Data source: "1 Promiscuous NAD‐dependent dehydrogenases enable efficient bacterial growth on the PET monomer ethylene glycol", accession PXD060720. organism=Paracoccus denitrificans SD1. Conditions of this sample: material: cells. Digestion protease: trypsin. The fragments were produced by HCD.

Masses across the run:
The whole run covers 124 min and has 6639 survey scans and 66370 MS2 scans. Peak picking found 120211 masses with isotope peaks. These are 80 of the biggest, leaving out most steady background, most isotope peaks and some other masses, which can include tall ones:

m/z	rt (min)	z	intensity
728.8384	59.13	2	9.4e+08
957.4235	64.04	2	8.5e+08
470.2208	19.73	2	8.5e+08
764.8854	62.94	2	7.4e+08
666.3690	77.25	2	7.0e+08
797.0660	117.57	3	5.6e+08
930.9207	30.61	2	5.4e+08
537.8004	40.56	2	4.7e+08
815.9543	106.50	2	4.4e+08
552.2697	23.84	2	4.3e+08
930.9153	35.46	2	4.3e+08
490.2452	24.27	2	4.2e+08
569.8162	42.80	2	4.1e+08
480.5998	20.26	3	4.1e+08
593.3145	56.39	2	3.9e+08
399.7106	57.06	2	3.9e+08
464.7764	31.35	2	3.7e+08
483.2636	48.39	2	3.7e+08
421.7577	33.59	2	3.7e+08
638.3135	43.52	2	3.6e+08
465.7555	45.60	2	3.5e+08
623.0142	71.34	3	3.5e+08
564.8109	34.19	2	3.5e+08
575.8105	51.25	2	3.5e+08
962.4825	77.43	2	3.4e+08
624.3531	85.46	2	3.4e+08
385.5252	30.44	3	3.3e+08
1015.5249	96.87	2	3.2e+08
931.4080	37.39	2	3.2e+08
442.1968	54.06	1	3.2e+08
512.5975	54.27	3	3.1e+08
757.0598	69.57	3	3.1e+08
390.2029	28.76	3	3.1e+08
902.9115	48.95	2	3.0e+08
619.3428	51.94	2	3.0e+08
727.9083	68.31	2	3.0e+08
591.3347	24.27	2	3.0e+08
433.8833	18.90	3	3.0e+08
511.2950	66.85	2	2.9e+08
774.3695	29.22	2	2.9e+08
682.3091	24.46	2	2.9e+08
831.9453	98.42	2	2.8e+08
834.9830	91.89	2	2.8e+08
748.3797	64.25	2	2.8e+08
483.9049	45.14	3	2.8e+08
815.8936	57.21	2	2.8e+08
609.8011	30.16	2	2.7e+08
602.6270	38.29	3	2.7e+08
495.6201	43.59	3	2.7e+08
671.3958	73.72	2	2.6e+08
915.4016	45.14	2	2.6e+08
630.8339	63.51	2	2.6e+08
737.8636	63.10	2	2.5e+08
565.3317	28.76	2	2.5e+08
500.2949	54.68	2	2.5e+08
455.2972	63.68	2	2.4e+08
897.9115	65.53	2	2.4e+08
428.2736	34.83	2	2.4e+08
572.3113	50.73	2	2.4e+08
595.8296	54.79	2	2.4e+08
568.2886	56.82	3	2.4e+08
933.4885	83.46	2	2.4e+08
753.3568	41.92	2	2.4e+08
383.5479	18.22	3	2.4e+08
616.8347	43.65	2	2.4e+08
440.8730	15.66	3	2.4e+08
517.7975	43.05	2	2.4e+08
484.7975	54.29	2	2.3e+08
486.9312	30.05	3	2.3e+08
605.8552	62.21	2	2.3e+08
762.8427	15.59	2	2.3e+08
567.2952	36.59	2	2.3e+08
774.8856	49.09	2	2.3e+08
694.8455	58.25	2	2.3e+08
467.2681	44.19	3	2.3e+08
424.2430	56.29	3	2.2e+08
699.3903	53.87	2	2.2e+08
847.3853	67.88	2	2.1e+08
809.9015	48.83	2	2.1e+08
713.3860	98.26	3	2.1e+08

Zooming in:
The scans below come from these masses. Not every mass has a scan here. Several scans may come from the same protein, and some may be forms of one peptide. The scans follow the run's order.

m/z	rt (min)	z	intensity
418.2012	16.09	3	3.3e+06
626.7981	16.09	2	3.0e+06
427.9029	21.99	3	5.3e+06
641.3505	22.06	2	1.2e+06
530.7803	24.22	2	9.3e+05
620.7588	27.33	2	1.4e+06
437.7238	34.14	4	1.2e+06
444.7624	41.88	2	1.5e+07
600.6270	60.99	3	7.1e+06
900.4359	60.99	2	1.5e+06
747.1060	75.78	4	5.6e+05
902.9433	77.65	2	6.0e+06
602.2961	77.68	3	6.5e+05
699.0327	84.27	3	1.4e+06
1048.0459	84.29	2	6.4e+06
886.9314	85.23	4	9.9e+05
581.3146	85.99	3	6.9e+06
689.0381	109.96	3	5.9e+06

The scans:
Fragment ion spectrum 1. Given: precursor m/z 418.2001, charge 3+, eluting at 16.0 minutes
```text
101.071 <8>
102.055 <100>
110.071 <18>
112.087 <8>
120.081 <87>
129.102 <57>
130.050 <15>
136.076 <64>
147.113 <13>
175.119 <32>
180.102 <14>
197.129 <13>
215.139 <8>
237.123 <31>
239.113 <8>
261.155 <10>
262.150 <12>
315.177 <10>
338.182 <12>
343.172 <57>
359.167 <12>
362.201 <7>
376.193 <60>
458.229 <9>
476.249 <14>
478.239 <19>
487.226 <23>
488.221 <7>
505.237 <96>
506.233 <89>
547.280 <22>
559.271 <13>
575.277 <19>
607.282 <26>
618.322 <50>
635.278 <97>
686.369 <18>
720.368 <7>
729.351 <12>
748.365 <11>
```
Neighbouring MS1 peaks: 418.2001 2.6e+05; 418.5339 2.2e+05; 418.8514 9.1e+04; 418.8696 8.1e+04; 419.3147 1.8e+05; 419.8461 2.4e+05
Match: RGEYELENSR (secure, 99%)
Protein: Outer membrane protein assembly factor BamD (bamD, A1BAK5)
Fragment matches: 175.119 y1, 262.150 y2, 376.193 y3, 505.237 y4, 618.322 y5, 343.172 b3, 506.233 b4, 635.278 b5, 748.365 b6, 359.167 y3-NH3, 487.226 y4-H2O, 729.351 y6-H2O, 488.221 b4-H2O, 315.177 a3, 478.239 a4, 607.282 a5, 720.368 a6, 102.055 imm E, 112.087 imm R-NH3, 136.076 imm Y

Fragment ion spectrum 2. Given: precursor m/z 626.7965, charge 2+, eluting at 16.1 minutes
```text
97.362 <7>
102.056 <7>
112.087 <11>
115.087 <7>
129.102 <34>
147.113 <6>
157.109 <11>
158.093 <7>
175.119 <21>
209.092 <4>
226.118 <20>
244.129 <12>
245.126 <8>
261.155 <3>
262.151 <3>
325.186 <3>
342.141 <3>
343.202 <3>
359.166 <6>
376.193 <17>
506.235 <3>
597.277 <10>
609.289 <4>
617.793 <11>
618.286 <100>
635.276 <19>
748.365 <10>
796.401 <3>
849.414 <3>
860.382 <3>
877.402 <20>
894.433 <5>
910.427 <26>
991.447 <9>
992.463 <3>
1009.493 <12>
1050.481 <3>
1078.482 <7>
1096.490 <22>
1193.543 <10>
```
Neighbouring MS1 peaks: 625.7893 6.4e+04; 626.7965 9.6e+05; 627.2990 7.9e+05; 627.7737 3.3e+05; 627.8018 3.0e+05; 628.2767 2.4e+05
Same neutral mass as scan 1, at another charge and at about the same time. Recurring here: scan 1's b4, b5, b6, y1, y2 and y3.
Match: RGEYELENSR (secure, 99%)
Protein: Outer membrane protein assembly factor BamD (bamD, A1BAK5)
Fragment matches: 175.119 y1, 262.151 y2, 376.193 y3, 910.427 y7, 1096.490 y9, 506.235 b4, 635.276 b5, 748.365 b6, 877.402 b7, 991.447 b8, 1078.482 b9, 157.109 y1-H2O, 158.093 y1-NH3, 245.126 y2-NH3, 359.166 y3-NH3, 860.382 b7-NH3, 849.414 a7, 1050.481 a9, 617.793 prec-H2O²⁺, 618.286 prec-NH3²⁺, 102.056 imm E, 112.087 imm R-NH3

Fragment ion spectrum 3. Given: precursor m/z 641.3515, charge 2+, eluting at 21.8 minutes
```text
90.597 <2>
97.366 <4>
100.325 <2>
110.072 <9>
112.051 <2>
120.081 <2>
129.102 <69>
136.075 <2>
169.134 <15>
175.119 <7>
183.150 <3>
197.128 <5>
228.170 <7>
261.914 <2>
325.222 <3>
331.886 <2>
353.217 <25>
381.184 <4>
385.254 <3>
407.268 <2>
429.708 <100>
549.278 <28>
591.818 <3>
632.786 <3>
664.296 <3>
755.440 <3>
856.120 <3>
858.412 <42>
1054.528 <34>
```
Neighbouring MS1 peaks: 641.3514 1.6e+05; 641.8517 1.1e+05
Match: VKPVPPDPNYR (secure, 99%)
Protein: Murein endopeptidase, Metallo peptidase, MEROPS family M74 (Pden_2659, A1B5F2)
Fragment matches: 175.119 y1, 549.278 y4, 664.296 y5, 381.184 y6²⁺, 858.412 y7, 429.708 y7²⁺, 1054.528 y9, 591.818 y10²⁺, 228.170 b2, 325.222 b3, 407.268 b4-NH3, 169.134 int. PV-CO, 197.128 int. PV, 136.075 imm Y

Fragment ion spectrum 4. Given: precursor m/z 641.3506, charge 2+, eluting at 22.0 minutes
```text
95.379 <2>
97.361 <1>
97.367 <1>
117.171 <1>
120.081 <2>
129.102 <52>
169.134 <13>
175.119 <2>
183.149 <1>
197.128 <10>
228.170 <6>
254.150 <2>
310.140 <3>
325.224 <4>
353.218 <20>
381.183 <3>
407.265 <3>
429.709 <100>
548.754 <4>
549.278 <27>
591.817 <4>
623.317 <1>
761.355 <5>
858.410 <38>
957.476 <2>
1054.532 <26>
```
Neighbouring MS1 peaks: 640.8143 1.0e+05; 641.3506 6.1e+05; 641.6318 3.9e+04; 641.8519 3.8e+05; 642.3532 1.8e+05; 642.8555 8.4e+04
The same precursor as scan 3 and at about the same time. The peaks in common include that scan's b3, y1, y4, y6²⁺, y7, y7²⁺, y9 and y10²⁺.
Match: VKPVPPDPNYR (secure, 99%)
Protein: Murein endopeptidase, Metallo peptidase, MEROPS family M74 (Pden_2659, A1B5F2)
Fragment matches: 175.119 y1, 549.278 y4, 761.355 y6, 381.183 y6²⁺, 858.410 y7, 429.709 y7²⁺, 957.476 y8, 1054.532 y9, 591.817 y10²⁺, 228.170 b2, 325.224 b3, 407.265 b4-NH3, 169.134 int. PV-CO, 197.128 int. PV, 310.140 int. PPD

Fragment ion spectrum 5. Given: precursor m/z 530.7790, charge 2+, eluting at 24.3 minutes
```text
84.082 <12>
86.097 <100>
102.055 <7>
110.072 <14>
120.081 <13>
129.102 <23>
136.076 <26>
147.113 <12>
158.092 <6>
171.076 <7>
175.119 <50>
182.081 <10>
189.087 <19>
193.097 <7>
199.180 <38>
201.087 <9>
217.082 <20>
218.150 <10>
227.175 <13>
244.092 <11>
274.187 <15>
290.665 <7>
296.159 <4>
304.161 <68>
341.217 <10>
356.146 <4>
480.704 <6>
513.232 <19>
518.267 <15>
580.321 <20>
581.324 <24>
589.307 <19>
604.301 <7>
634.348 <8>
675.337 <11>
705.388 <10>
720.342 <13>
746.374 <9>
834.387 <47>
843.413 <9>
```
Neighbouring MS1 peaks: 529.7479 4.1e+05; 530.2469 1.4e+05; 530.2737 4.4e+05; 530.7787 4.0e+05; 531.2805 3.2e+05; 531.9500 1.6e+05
Match: IINMASQAGR (probable, 90%)
Protein: Short-chain dehydrogenase/reductase SDR (Pden_4841, A1BBK7)
Fragment matches: 175.119 y1, 518.267 y5, 589.307 y6, 720.342 y7, 834.387 y8, 227.175 b2, 341.217 b3, 158.092 y1-NH3, 199.180 a2, 86.097 imm L/I

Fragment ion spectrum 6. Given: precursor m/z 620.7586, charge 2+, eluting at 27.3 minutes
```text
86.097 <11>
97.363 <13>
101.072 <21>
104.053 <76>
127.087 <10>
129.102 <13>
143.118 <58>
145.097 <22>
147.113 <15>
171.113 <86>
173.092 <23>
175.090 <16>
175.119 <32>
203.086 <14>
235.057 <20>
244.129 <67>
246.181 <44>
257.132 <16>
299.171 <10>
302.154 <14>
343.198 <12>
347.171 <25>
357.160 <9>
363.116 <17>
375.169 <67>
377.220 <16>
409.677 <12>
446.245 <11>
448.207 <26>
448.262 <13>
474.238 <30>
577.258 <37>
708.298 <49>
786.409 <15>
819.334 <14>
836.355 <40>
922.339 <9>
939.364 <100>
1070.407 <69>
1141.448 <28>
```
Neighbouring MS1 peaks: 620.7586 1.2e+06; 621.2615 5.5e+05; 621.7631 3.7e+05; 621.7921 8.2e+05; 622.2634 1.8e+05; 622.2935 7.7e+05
Match: VAMCQMETGDR (probable, 90%)
Protein: Murein endopeptidase, Metallo peptidase, MEROPS family M74 (Pden_2659, A1B5F2)
Fragment matches: 175.119 y1, 347.171 y3, 577.258 y5, 708.298 y6, 836.355 y7, 939.364 y8, 1070.407 y9, 1141.448 y10, 171.113 b2, 302.154 b3, 819.334 y7-NH3, 409.677 y7-H2O²⁺, 922.339 y8-NH3, 143.118 a2, 175.090 int. AM-CO, 203.086 int. AM, 235.057 int. MC, 363.116 int. MCQ, 101.072 imm Q, 104.053 imm M

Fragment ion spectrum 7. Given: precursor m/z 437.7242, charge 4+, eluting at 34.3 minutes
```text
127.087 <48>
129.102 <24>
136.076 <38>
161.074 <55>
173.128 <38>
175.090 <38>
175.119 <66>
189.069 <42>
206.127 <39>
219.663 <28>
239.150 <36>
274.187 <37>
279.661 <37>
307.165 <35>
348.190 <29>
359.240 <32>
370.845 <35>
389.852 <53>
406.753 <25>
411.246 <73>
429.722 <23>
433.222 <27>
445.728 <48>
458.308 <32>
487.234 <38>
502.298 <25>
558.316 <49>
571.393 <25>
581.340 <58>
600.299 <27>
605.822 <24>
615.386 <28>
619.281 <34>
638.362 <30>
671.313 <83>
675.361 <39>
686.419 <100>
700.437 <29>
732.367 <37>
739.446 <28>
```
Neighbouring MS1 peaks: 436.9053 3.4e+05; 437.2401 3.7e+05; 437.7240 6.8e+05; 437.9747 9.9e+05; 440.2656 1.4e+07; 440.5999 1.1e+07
Match: VRPLN(deam)GHDYHFHVR (probable, 95%)
Protein: Murein endopeptidase, Metallo peptidase, MEROPS family M74 (Pden_2659, A1B5F2)
Fragment matches: 175.119 y1, 274.187 y2, 411.246 y3, 206.127 y3²⁺, 558.316 y4, 279.661 y4²⁺, 348.190 y5²⁺, 429.722 y6²⁺, 487.234 y7²⁺, 370.845 y8³⁺, 389.852 y9³⁺, 581.340 b5, 638.362 b6, 445.728 b8²⁺, 239.150 b2-NH3, 433.222 prec-H2O⁴⁺, 136.076 imm Y

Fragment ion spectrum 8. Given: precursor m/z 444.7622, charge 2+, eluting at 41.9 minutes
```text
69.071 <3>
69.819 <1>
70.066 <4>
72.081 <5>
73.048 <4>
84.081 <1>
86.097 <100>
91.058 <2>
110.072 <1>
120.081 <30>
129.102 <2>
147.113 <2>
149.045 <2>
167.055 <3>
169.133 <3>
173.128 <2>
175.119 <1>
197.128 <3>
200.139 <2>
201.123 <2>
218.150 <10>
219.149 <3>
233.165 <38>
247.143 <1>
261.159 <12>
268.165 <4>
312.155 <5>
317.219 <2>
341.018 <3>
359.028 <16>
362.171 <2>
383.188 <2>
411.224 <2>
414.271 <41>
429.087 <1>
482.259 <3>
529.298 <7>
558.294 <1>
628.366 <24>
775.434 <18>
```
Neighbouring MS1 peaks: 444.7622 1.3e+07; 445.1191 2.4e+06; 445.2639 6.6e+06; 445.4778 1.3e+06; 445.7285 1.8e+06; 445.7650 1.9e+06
Match: IFVDPVAK (secure, 99%)
Protein: Murein endopeptidase, Metallo peptidase, MEROPS family M74 (Pden_2659, A1B5F2)
Fragment matches: 147.113 y1, 218.150 y2, 317.219 y3, 414.271 y4, 529.298 y5, 628.366 y6, 775.434 y7, 261.159 b2, 129.102 y1-H2O, 200.139 y2-H2O, 201.123 y2-NH3, 233.165 a2, 169.133 int. PV-CO, 197.128 int. PV, 219.149 int. FV-CO, 247.143 int. FV, 268.165 int. PVA, 312.155 int. VDP, 362.171 int. FVD, 411.224 int. VDPV, 70.066 imm P, 72.081 imm V, 84.081 imm K-NH3, 86.097 imm L/I, 120.081 imm F

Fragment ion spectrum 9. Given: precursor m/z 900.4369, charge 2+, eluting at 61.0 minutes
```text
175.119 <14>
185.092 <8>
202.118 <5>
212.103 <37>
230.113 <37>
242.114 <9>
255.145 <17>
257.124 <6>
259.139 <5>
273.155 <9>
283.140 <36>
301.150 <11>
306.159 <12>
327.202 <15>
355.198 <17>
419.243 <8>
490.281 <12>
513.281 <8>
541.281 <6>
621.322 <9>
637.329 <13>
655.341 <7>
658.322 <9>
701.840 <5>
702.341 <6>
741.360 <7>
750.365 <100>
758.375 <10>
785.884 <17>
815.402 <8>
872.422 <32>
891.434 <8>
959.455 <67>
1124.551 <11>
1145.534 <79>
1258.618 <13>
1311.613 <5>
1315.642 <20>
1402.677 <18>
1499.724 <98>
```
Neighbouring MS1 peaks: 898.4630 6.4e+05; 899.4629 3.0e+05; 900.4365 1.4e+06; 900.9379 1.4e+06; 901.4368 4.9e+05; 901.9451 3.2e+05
Match: AGTAPSGLWSGGHMAIMR (secure, 99%)
Protein: Murein endopeptidase, Metallo peptidase, MEROPS family M74 (Pden_2659, A1B5F2)
Fragment matches: 175.119 y1, 306.159 y2, 419.243 y3, 490.281 y4, 621.322 y5, 758.375 y6, 815.402 y7, 872.422 y8, 959.455 y9, 1145.534 y10, 1258.618 y11, 1315.642 y12, 658.322 y12²⁺, 1402.677 y13, 701.840 y13²⁺, 1499.724 y14, 750.365 y14²⁺, 785.884 y15²⁺, 230.113 b3, 301.150 b4, 655.341 b8, 741.360 y6-NH3, 212.103 b3-H2O, 283.140 b4-H2O, 637.329 b8-H2O, 202.118 a3, 273.155 a4, 891.434 prec-H2O²⁺, 185.092 int. PS, 242.114 int. PSG, 355.198 int. PSGL, 702.341 y13²⁺ iso1

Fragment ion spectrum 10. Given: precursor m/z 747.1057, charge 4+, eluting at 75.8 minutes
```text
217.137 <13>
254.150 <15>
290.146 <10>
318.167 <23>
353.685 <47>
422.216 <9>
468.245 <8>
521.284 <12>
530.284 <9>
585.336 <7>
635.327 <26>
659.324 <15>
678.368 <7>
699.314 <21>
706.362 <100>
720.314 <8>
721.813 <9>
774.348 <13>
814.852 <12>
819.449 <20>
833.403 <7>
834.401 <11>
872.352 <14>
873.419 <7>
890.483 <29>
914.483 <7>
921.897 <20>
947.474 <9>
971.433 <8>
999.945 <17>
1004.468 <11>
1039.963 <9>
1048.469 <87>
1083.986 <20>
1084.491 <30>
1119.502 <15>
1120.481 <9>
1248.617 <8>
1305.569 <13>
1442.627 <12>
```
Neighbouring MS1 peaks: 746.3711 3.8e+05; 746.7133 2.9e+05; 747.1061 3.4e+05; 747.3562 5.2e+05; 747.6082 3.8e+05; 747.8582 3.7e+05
Match: HGINVNAIAPGVVDGEHWDMVDEHFAR (secure, 99%)
Protein: Short-chain dehydrogenase/reductase SDR (Pden_4841, A1BBK7)
Fragment matches: 530.284 y4, 659.324 y5, 774.348 y6, 873.419 y7, 1004.468 y8, 1305.569 y10, 1442.627 y11, 721.813 y11²⁺, 814.852 y13²⁺, 921.897 y15²⁺, 971.433 y16²⁺, 999.945 y17²⁺, 1048.469 y18²⁺, 699.314 y18³⁺, 1083.986 y19²⁺, 422.216 b4, 521.284 b5, 635.327 b6, 318.167 b6²⁺, 706.362 b7, 353.685 b7²⁺, 819.449 b8, 890.483 b9, 1039.963 y18-NH3²⁺, 678.368 a7, 254.150 int. PGV, 468.245 int. PGVVD, 1084.491 y19²⁺ iso1

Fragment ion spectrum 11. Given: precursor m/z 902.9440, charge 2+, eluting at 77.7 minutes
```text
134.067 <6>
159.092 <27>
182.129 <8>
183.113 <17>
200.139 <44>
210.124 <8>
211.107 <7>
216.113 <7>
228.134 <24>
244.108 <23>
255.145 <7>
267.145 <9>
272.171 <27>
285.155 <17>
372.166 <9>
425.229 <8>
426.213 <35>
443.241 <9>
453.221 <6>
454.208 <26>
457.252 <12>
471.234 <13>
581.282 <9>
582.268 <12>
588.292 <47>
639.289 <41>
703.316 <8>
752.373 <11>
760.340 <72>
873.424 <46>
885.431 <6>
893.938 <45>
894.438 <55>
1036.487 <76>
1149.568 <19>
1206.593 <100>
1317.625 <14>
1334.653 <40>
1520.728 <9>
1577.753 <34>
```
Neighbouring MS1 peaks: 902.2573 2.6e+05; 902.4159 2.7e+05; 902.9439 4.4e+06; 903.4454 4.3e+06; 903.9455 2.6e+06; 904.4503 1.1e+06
Match: QVGWQGLYIGDMGQPR (secure, 99%)
Protein: Murein endopeptidase, Metallo peptidase, MEROPS family M74 (Pden_2659, A1B5F2)
Fragment matches: 272.171 y2, 457.252 y4, 588.292 y5, 703.316 y6, 760.340 y7, 873.424 y8, 1036.487 y9, 1149.568 y10, 1206.593 y11, 1334.653 y12, 1520.728 y13, 1577.753 y14, 228.134 b2, 285.155 b3, 471.234 b4, 255.145 y2-NH3, 1317.625 y12-NH3, 210.124 b2-H2O, 211.107 b2-NH3, 267.145 b3-H2O, 453.221 b4-H2O, 454.208 b4-NH3, 581.282 b5-H2O, 582.268 b5-NH3, 639.289 b6-NH3, 752.373 b7-NH3, 200.139 a2, 443.241 a4, 893.938 prec-H2O²⁺, 216.113 int. GW-CO, 244.108 int. GW, 372.166 int. GWQ, 159.092 imm W, 894.438 prec-H2O²⁺ iso1

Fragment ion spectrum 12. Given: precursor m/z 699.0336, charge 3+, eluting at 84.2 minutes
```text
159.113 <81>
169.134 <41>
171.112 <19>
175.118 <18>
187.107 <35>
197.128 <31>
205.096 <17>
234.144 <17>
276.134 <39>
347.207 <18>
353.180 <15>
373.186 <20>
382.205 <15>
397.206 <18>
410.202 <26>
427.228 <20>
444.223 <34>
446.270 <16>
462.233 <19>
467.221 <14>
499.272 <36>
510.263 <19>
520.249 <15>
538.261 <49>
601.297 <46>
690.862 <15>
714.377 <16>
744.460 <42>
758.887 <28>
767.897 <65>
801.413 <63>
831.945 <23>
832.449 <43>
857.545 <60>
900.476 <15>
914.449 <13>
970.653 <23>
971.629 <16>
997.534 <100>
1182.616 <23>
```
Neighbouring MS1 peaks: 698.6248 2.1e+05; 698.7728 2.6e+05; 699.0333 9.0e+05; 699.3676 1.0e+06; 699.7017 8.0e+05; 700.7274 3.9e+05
Match: SVFGAVPGPTGGAPVSIGFYSK (secure, 99%)
Protein: Murein endopeptidase, Metallo peptidase, MEROPS family M74 (Pden_2659, A1B5F2)
Fragment matches: 234.144 y2, 397.206 y3, 601.297 y5, 714.377 y6, 801.413 y7, 900.476 y8, 997.534 y9, 499.272 y9²⁺, 1182.616 y12, 690.862 y14²⁺, 767.897 y16²⁺, 187.107 b2, 462.233 b5, 758.887 y16-H2O²⁺, 373.186 b4-H2O, 444.223 b5-H2O, 159.113 a2, 169.134 int. VP-CO, 171.112 int. AV, 197.128 int. VP, 205.096 int. FG, 276.134 int. FGA, 353.180 int. PGPT, 410.202 int. PGPTG, 467.221 int. PGPTGG

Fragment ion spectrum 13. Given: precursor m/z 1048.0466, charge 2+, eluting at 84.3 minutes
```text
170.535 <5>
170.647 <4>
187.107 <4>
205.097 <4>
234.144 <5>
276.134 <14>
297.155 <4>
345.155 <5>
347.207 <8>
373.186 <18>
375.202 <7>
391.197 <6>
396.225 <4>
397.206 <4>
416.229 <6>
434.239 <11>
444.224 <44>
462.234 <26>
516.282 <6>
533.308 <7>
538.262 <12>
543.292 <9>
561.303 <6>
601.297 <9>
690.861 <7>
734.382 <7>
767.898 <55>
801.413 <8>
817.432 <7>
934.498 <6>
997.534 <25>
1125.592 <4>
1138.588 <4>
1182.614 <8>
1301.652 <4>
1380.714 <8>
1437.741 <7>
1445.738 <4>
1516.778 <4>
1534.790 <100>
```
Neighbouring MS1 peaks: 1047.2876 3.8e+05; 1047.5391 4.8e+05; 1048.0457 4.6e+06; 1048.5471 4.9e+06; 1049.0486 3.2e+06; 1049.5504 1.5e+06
Same neutral mass as scan 12, at another charge and at about the same time. Shared peaks include scan 12's y2, y3, y5, y7, y9, y12, y14²⁺ and y16²⁺.
Match: SVFGAVPGPTGGAPVSIGFYSK (secure, 99%)
Protein: Murein endopeptidase, Metallo peptidase, MEROPS family M74 (Pden_2659, A1B5F2)
Fragment matches: 234.144 y2, 397.206 y3, 601.297 y5, 801.413 y7, 997.534 y9, 1125.592 y11, 1182.614 y12, 1380.714 y14, 690.861 y14²⁺, 1437.741 y15, 1534.790 y16, 767.898 y16²⁺, 817.432 y17²⁺, 187.107 b2, 391.197 b4, 462.234 b5, 561.303 b6, 1516.778 y16-H2O, 373.186 b4-H2O, 444.224 b5-H2O, 543.292 b6-H2O, 434.239 a5, 533.308 a6, 205.097 int. FG, 276.134 int. FGA, 375.202 int. VFGA

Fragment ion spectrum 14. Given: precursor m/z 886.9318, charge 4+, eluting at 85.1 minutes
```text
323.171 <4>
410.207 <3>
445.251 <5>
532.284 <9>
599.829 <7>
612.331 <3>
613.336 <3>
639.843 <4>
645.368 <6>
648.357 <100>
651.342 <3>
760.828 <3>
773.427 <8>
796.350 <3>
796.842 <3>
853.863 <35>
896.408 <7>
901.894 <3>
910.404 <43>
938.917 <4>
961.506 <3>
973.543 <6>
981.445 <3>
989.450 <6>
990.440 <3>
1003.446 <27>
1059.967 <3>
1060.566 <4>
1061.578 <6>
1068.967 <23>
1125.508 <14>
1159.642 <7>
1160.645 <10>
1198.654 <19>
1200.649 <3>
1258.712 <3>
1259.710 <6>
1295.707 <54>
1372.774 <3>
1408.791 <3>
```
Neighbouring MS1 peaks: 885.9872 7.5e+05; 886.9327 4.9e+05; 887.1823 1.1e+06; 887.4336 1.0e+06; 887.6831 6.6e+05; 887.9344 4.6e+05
Match: GGPMTSGHASHQSGLDADIWMLPPQSLQLSAAQR (probable, 90%)
Protein: Murein endopeptidase, Metallo peptidase, MEROPS family M74 (Pden_2659, A1B5F2)
Fragment matches: 445.251 y4, 532.284 y5, 645.368 y6, 773.427 y7, 973.543 y9, 1198.654 y11, 599.829 y11²⁺, 1295.707 y12, 648.357 y12²⁺, 1408.791 y13, 760.828 b16²⁺, 853.863 b18²⁺, 910.404 b19²⁺, 1003.446 b20²⁺, 1068.967 b21²⁺, 1125.508 b22²⁺, 639.843 y12-NH3²⁺, 901.894 b19-NH3²⁺, 1059.967 b21-H2O²⁺, 323.171 int. PPQ, 410.207 int. PPQS, 651.342 int. PPQSLQ

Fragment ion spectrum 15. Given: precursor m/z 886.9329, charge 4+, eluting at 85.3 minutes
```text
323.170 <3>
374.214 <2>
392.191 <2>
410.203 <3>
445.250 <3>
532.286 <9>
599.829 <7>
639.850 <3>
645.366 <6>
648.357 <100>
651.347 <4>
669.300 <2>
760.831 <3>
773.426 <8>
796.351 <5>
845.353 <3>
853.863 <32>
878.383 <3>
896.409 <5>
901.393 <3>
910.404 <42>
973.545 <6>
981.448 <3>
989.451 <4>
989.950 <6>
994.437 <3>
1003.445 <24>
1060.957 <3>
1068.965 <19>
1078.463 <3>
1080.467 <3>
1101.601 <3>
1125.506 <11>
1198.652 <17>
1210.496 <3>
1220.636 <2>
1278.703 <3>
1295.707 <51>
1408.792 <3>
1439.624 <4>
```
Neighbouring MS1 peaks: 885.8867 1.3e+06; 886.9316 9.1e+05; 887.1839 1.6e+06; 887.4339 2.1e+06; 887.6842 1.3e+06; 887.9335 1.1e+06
Same precursor as scan 14 and at about the same time. Shared peaks include scan 14's y6, y7, y9, y11, y11²⁺, y12, y12²⁺ and y13.
Match: GGPMTSGHASHQSGLDADIWMLPPQSLQLSAAQR (probable, 90%)
Protein: Murein endopeptidase, Metallo peptidase, MEROPS family M74 (Pden_2659, A1B5F2)
Fragment matches: 374.214 y3, 445.250 y4, 532.286 y5, 645.366 y6, 773.426 y7, 973.545 y9, 1101.601 y10, 1198.652 y11, 599.829 y11²⁺, 1295.707 y12, 648.357 y12²⁺, 1408.792 y13, 760.831 b16²⁺, 853.863 b18²⁺, 910.404 b19²⁺, 1003.445 b20²⁺, 669.300 b20³⁺, 1068.965 b21²⁺, 1125.506 b22²⁺, 639.850 y12-NH3²⁺, 845.353 b18-NH3²⁺, 901.393 b19-H2O²⁺, 994.437 b20-H2O²⁺, 323.170 int. PPQ, 410.203 int. PPQS, 651.347 int. PPQSLQ

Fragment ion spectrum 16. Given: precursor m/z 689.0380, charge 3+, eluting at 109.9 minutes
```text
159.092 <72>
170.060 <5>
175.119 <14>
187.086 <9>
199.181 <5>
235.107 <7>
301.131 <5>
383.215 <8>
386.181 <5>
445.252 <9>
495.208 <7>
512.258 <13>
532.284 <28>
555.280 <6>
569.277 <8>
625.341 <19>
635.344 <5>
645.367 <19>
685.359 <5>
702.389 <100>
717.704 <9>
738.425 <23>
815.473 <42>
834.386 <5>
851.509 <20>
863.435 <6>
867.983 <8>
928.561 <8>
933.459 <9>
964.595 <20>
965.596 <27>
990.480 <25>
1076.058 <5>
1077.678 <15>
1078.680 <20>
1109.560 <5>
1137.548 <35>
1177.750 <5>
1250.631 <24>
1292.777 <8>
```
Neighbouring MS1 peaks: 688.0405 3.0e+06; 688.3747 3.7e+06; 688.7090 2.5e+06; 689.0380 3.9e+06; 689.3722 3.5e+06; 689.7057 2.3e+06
Match: NWGHPELVGFLIGLSQAAR (secure, 99%)
Protein: Murein endopeptidase, Metallo peptidase, MEROPS family M74 (Pden_2659, A1B5F2)
Fragment matches: 175.119 y1, 445.252 y4, 532.284 y5, 645.367 y6, 702.389 y7, 815.473 y8, 928.561 y9, 301.131 b2, 495.208 b4, 834.386 b7, 933.459 b8, 990.480 b9, 1137.548 b10, 569.277 b10²⁺, 1250.631 b11, 685.359 y7-NH3, 159.092 imm W
Probably co-isolated: AAWGGAADADVILLLIEAHR, charge 3, m/z 688.04; its peaks: 383.215 y3, 386.181 b4, 512.258 y4, 625.341 y5, 738.425 y6, 851.509 y7, 964.595 y8, 1077.678 y9

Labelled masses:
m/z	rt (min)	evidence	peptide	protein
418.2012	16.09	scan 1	RGEYELENSR	bamD
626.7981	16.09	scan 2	RGEYELENSR	bamD
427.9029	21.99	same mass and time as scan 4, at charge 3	VKPVPPDPNYR	Murein endopeptidase, Metallo peptidase, MEROPS family M74 (A1B5F2)
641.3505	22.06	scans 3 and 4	VKPVPPDPNYR	Murein endopeptidase, Metallo peptidase, MEROPS family M74 (A1B5F2)
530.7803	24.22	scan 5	IINMASQAGR	Short-chain dehydrogenase/reductase SDR (A1BBK7)
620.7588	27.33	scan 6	VAMCQMETGDR	Murein endopeptidase, Metallo peptidase, MEROPS family M74 (A1B5F2)
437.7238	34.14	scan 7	VRPLN(deam)GHDYHFHVR	Murein endopeptidase, Metallo peptidase, MEROPS family M74 (A1B5F2)
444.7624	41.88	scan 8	IFVDPVAK	Murein endopeptidase, Metallo peptidase, MEROPS family M74 (A1B5F2)
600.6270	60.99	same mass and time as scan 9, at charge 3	AGTAPSGLWSGGHMAIMR	Murein endopeptidase, Metallo peptidase, MEROPS family M74 (A1B5F2)
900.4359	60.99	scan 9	AGTAPSGLWSGGHMAIMR	Murein endopeptidase, Metallo peptidase, MEROPS family M74 (A1B5F2)
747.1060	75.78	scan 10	HGINVNAIAPGVVDGEHWDMVDEHFAR	Short-chain dehydrogenase/reductase SDR (A1BBK7)
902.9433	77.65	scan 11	QVGWQGLYIGDMGQPR	Murein endopeptidase, Metallo peptidase, MEROPS family M74 (A1B5F2)
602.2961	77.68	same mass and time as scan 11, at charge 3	QVGWQGLYIGDMGQPR	Murein endopeptidase, Metallo peptidase, MEROPS family M74 (A1B5F2)
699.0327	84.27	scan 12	SVFGAVPGPTGGAPVSIGFYSK	Murein endopeptidase, Metallo peptidase, MEROPS family M74 (A1B5F2)
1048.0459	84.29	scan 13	SVFGAVPGPTGGAPVSIGFYSK	Murein endopeptidase, Metallo peptidase, MEROPS family M74 (A1B5F2)
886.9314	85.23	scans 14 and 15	GGPMTSGHASHQSGLDADIWMLPPQSLQLSAAQR	Murein endopeptidase, Metallo peptidase, MEROPS family M74 (A1B5F2)
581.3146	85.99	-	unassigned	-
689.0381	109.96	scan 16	NWGHPELVGFLIGLSQAAR	Murein endopeptidase, Metallo peptidase, MEROPS family M74 (A1B5F2)

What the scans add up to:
- Scans 3, 4, 6, 7, 8, 9, 11, 12, 13, 14, 15 and 16: 9 peptides of Murein endopeptidase, Metallo peptidase, MEROPS family M74 (Pden_2659, A1B5F2). These scans cover residues 30-51, 77-145, 157-174, 185-203, 209-222 and 259-269 of its 290 residues.
- Scans 5 and 10: 2 peptides of Short-chain dehydrogenase/reductase SDR (Pden_4841, A1BBK7). These scans cover residues 134-143 and 173-199 of its 256 residues.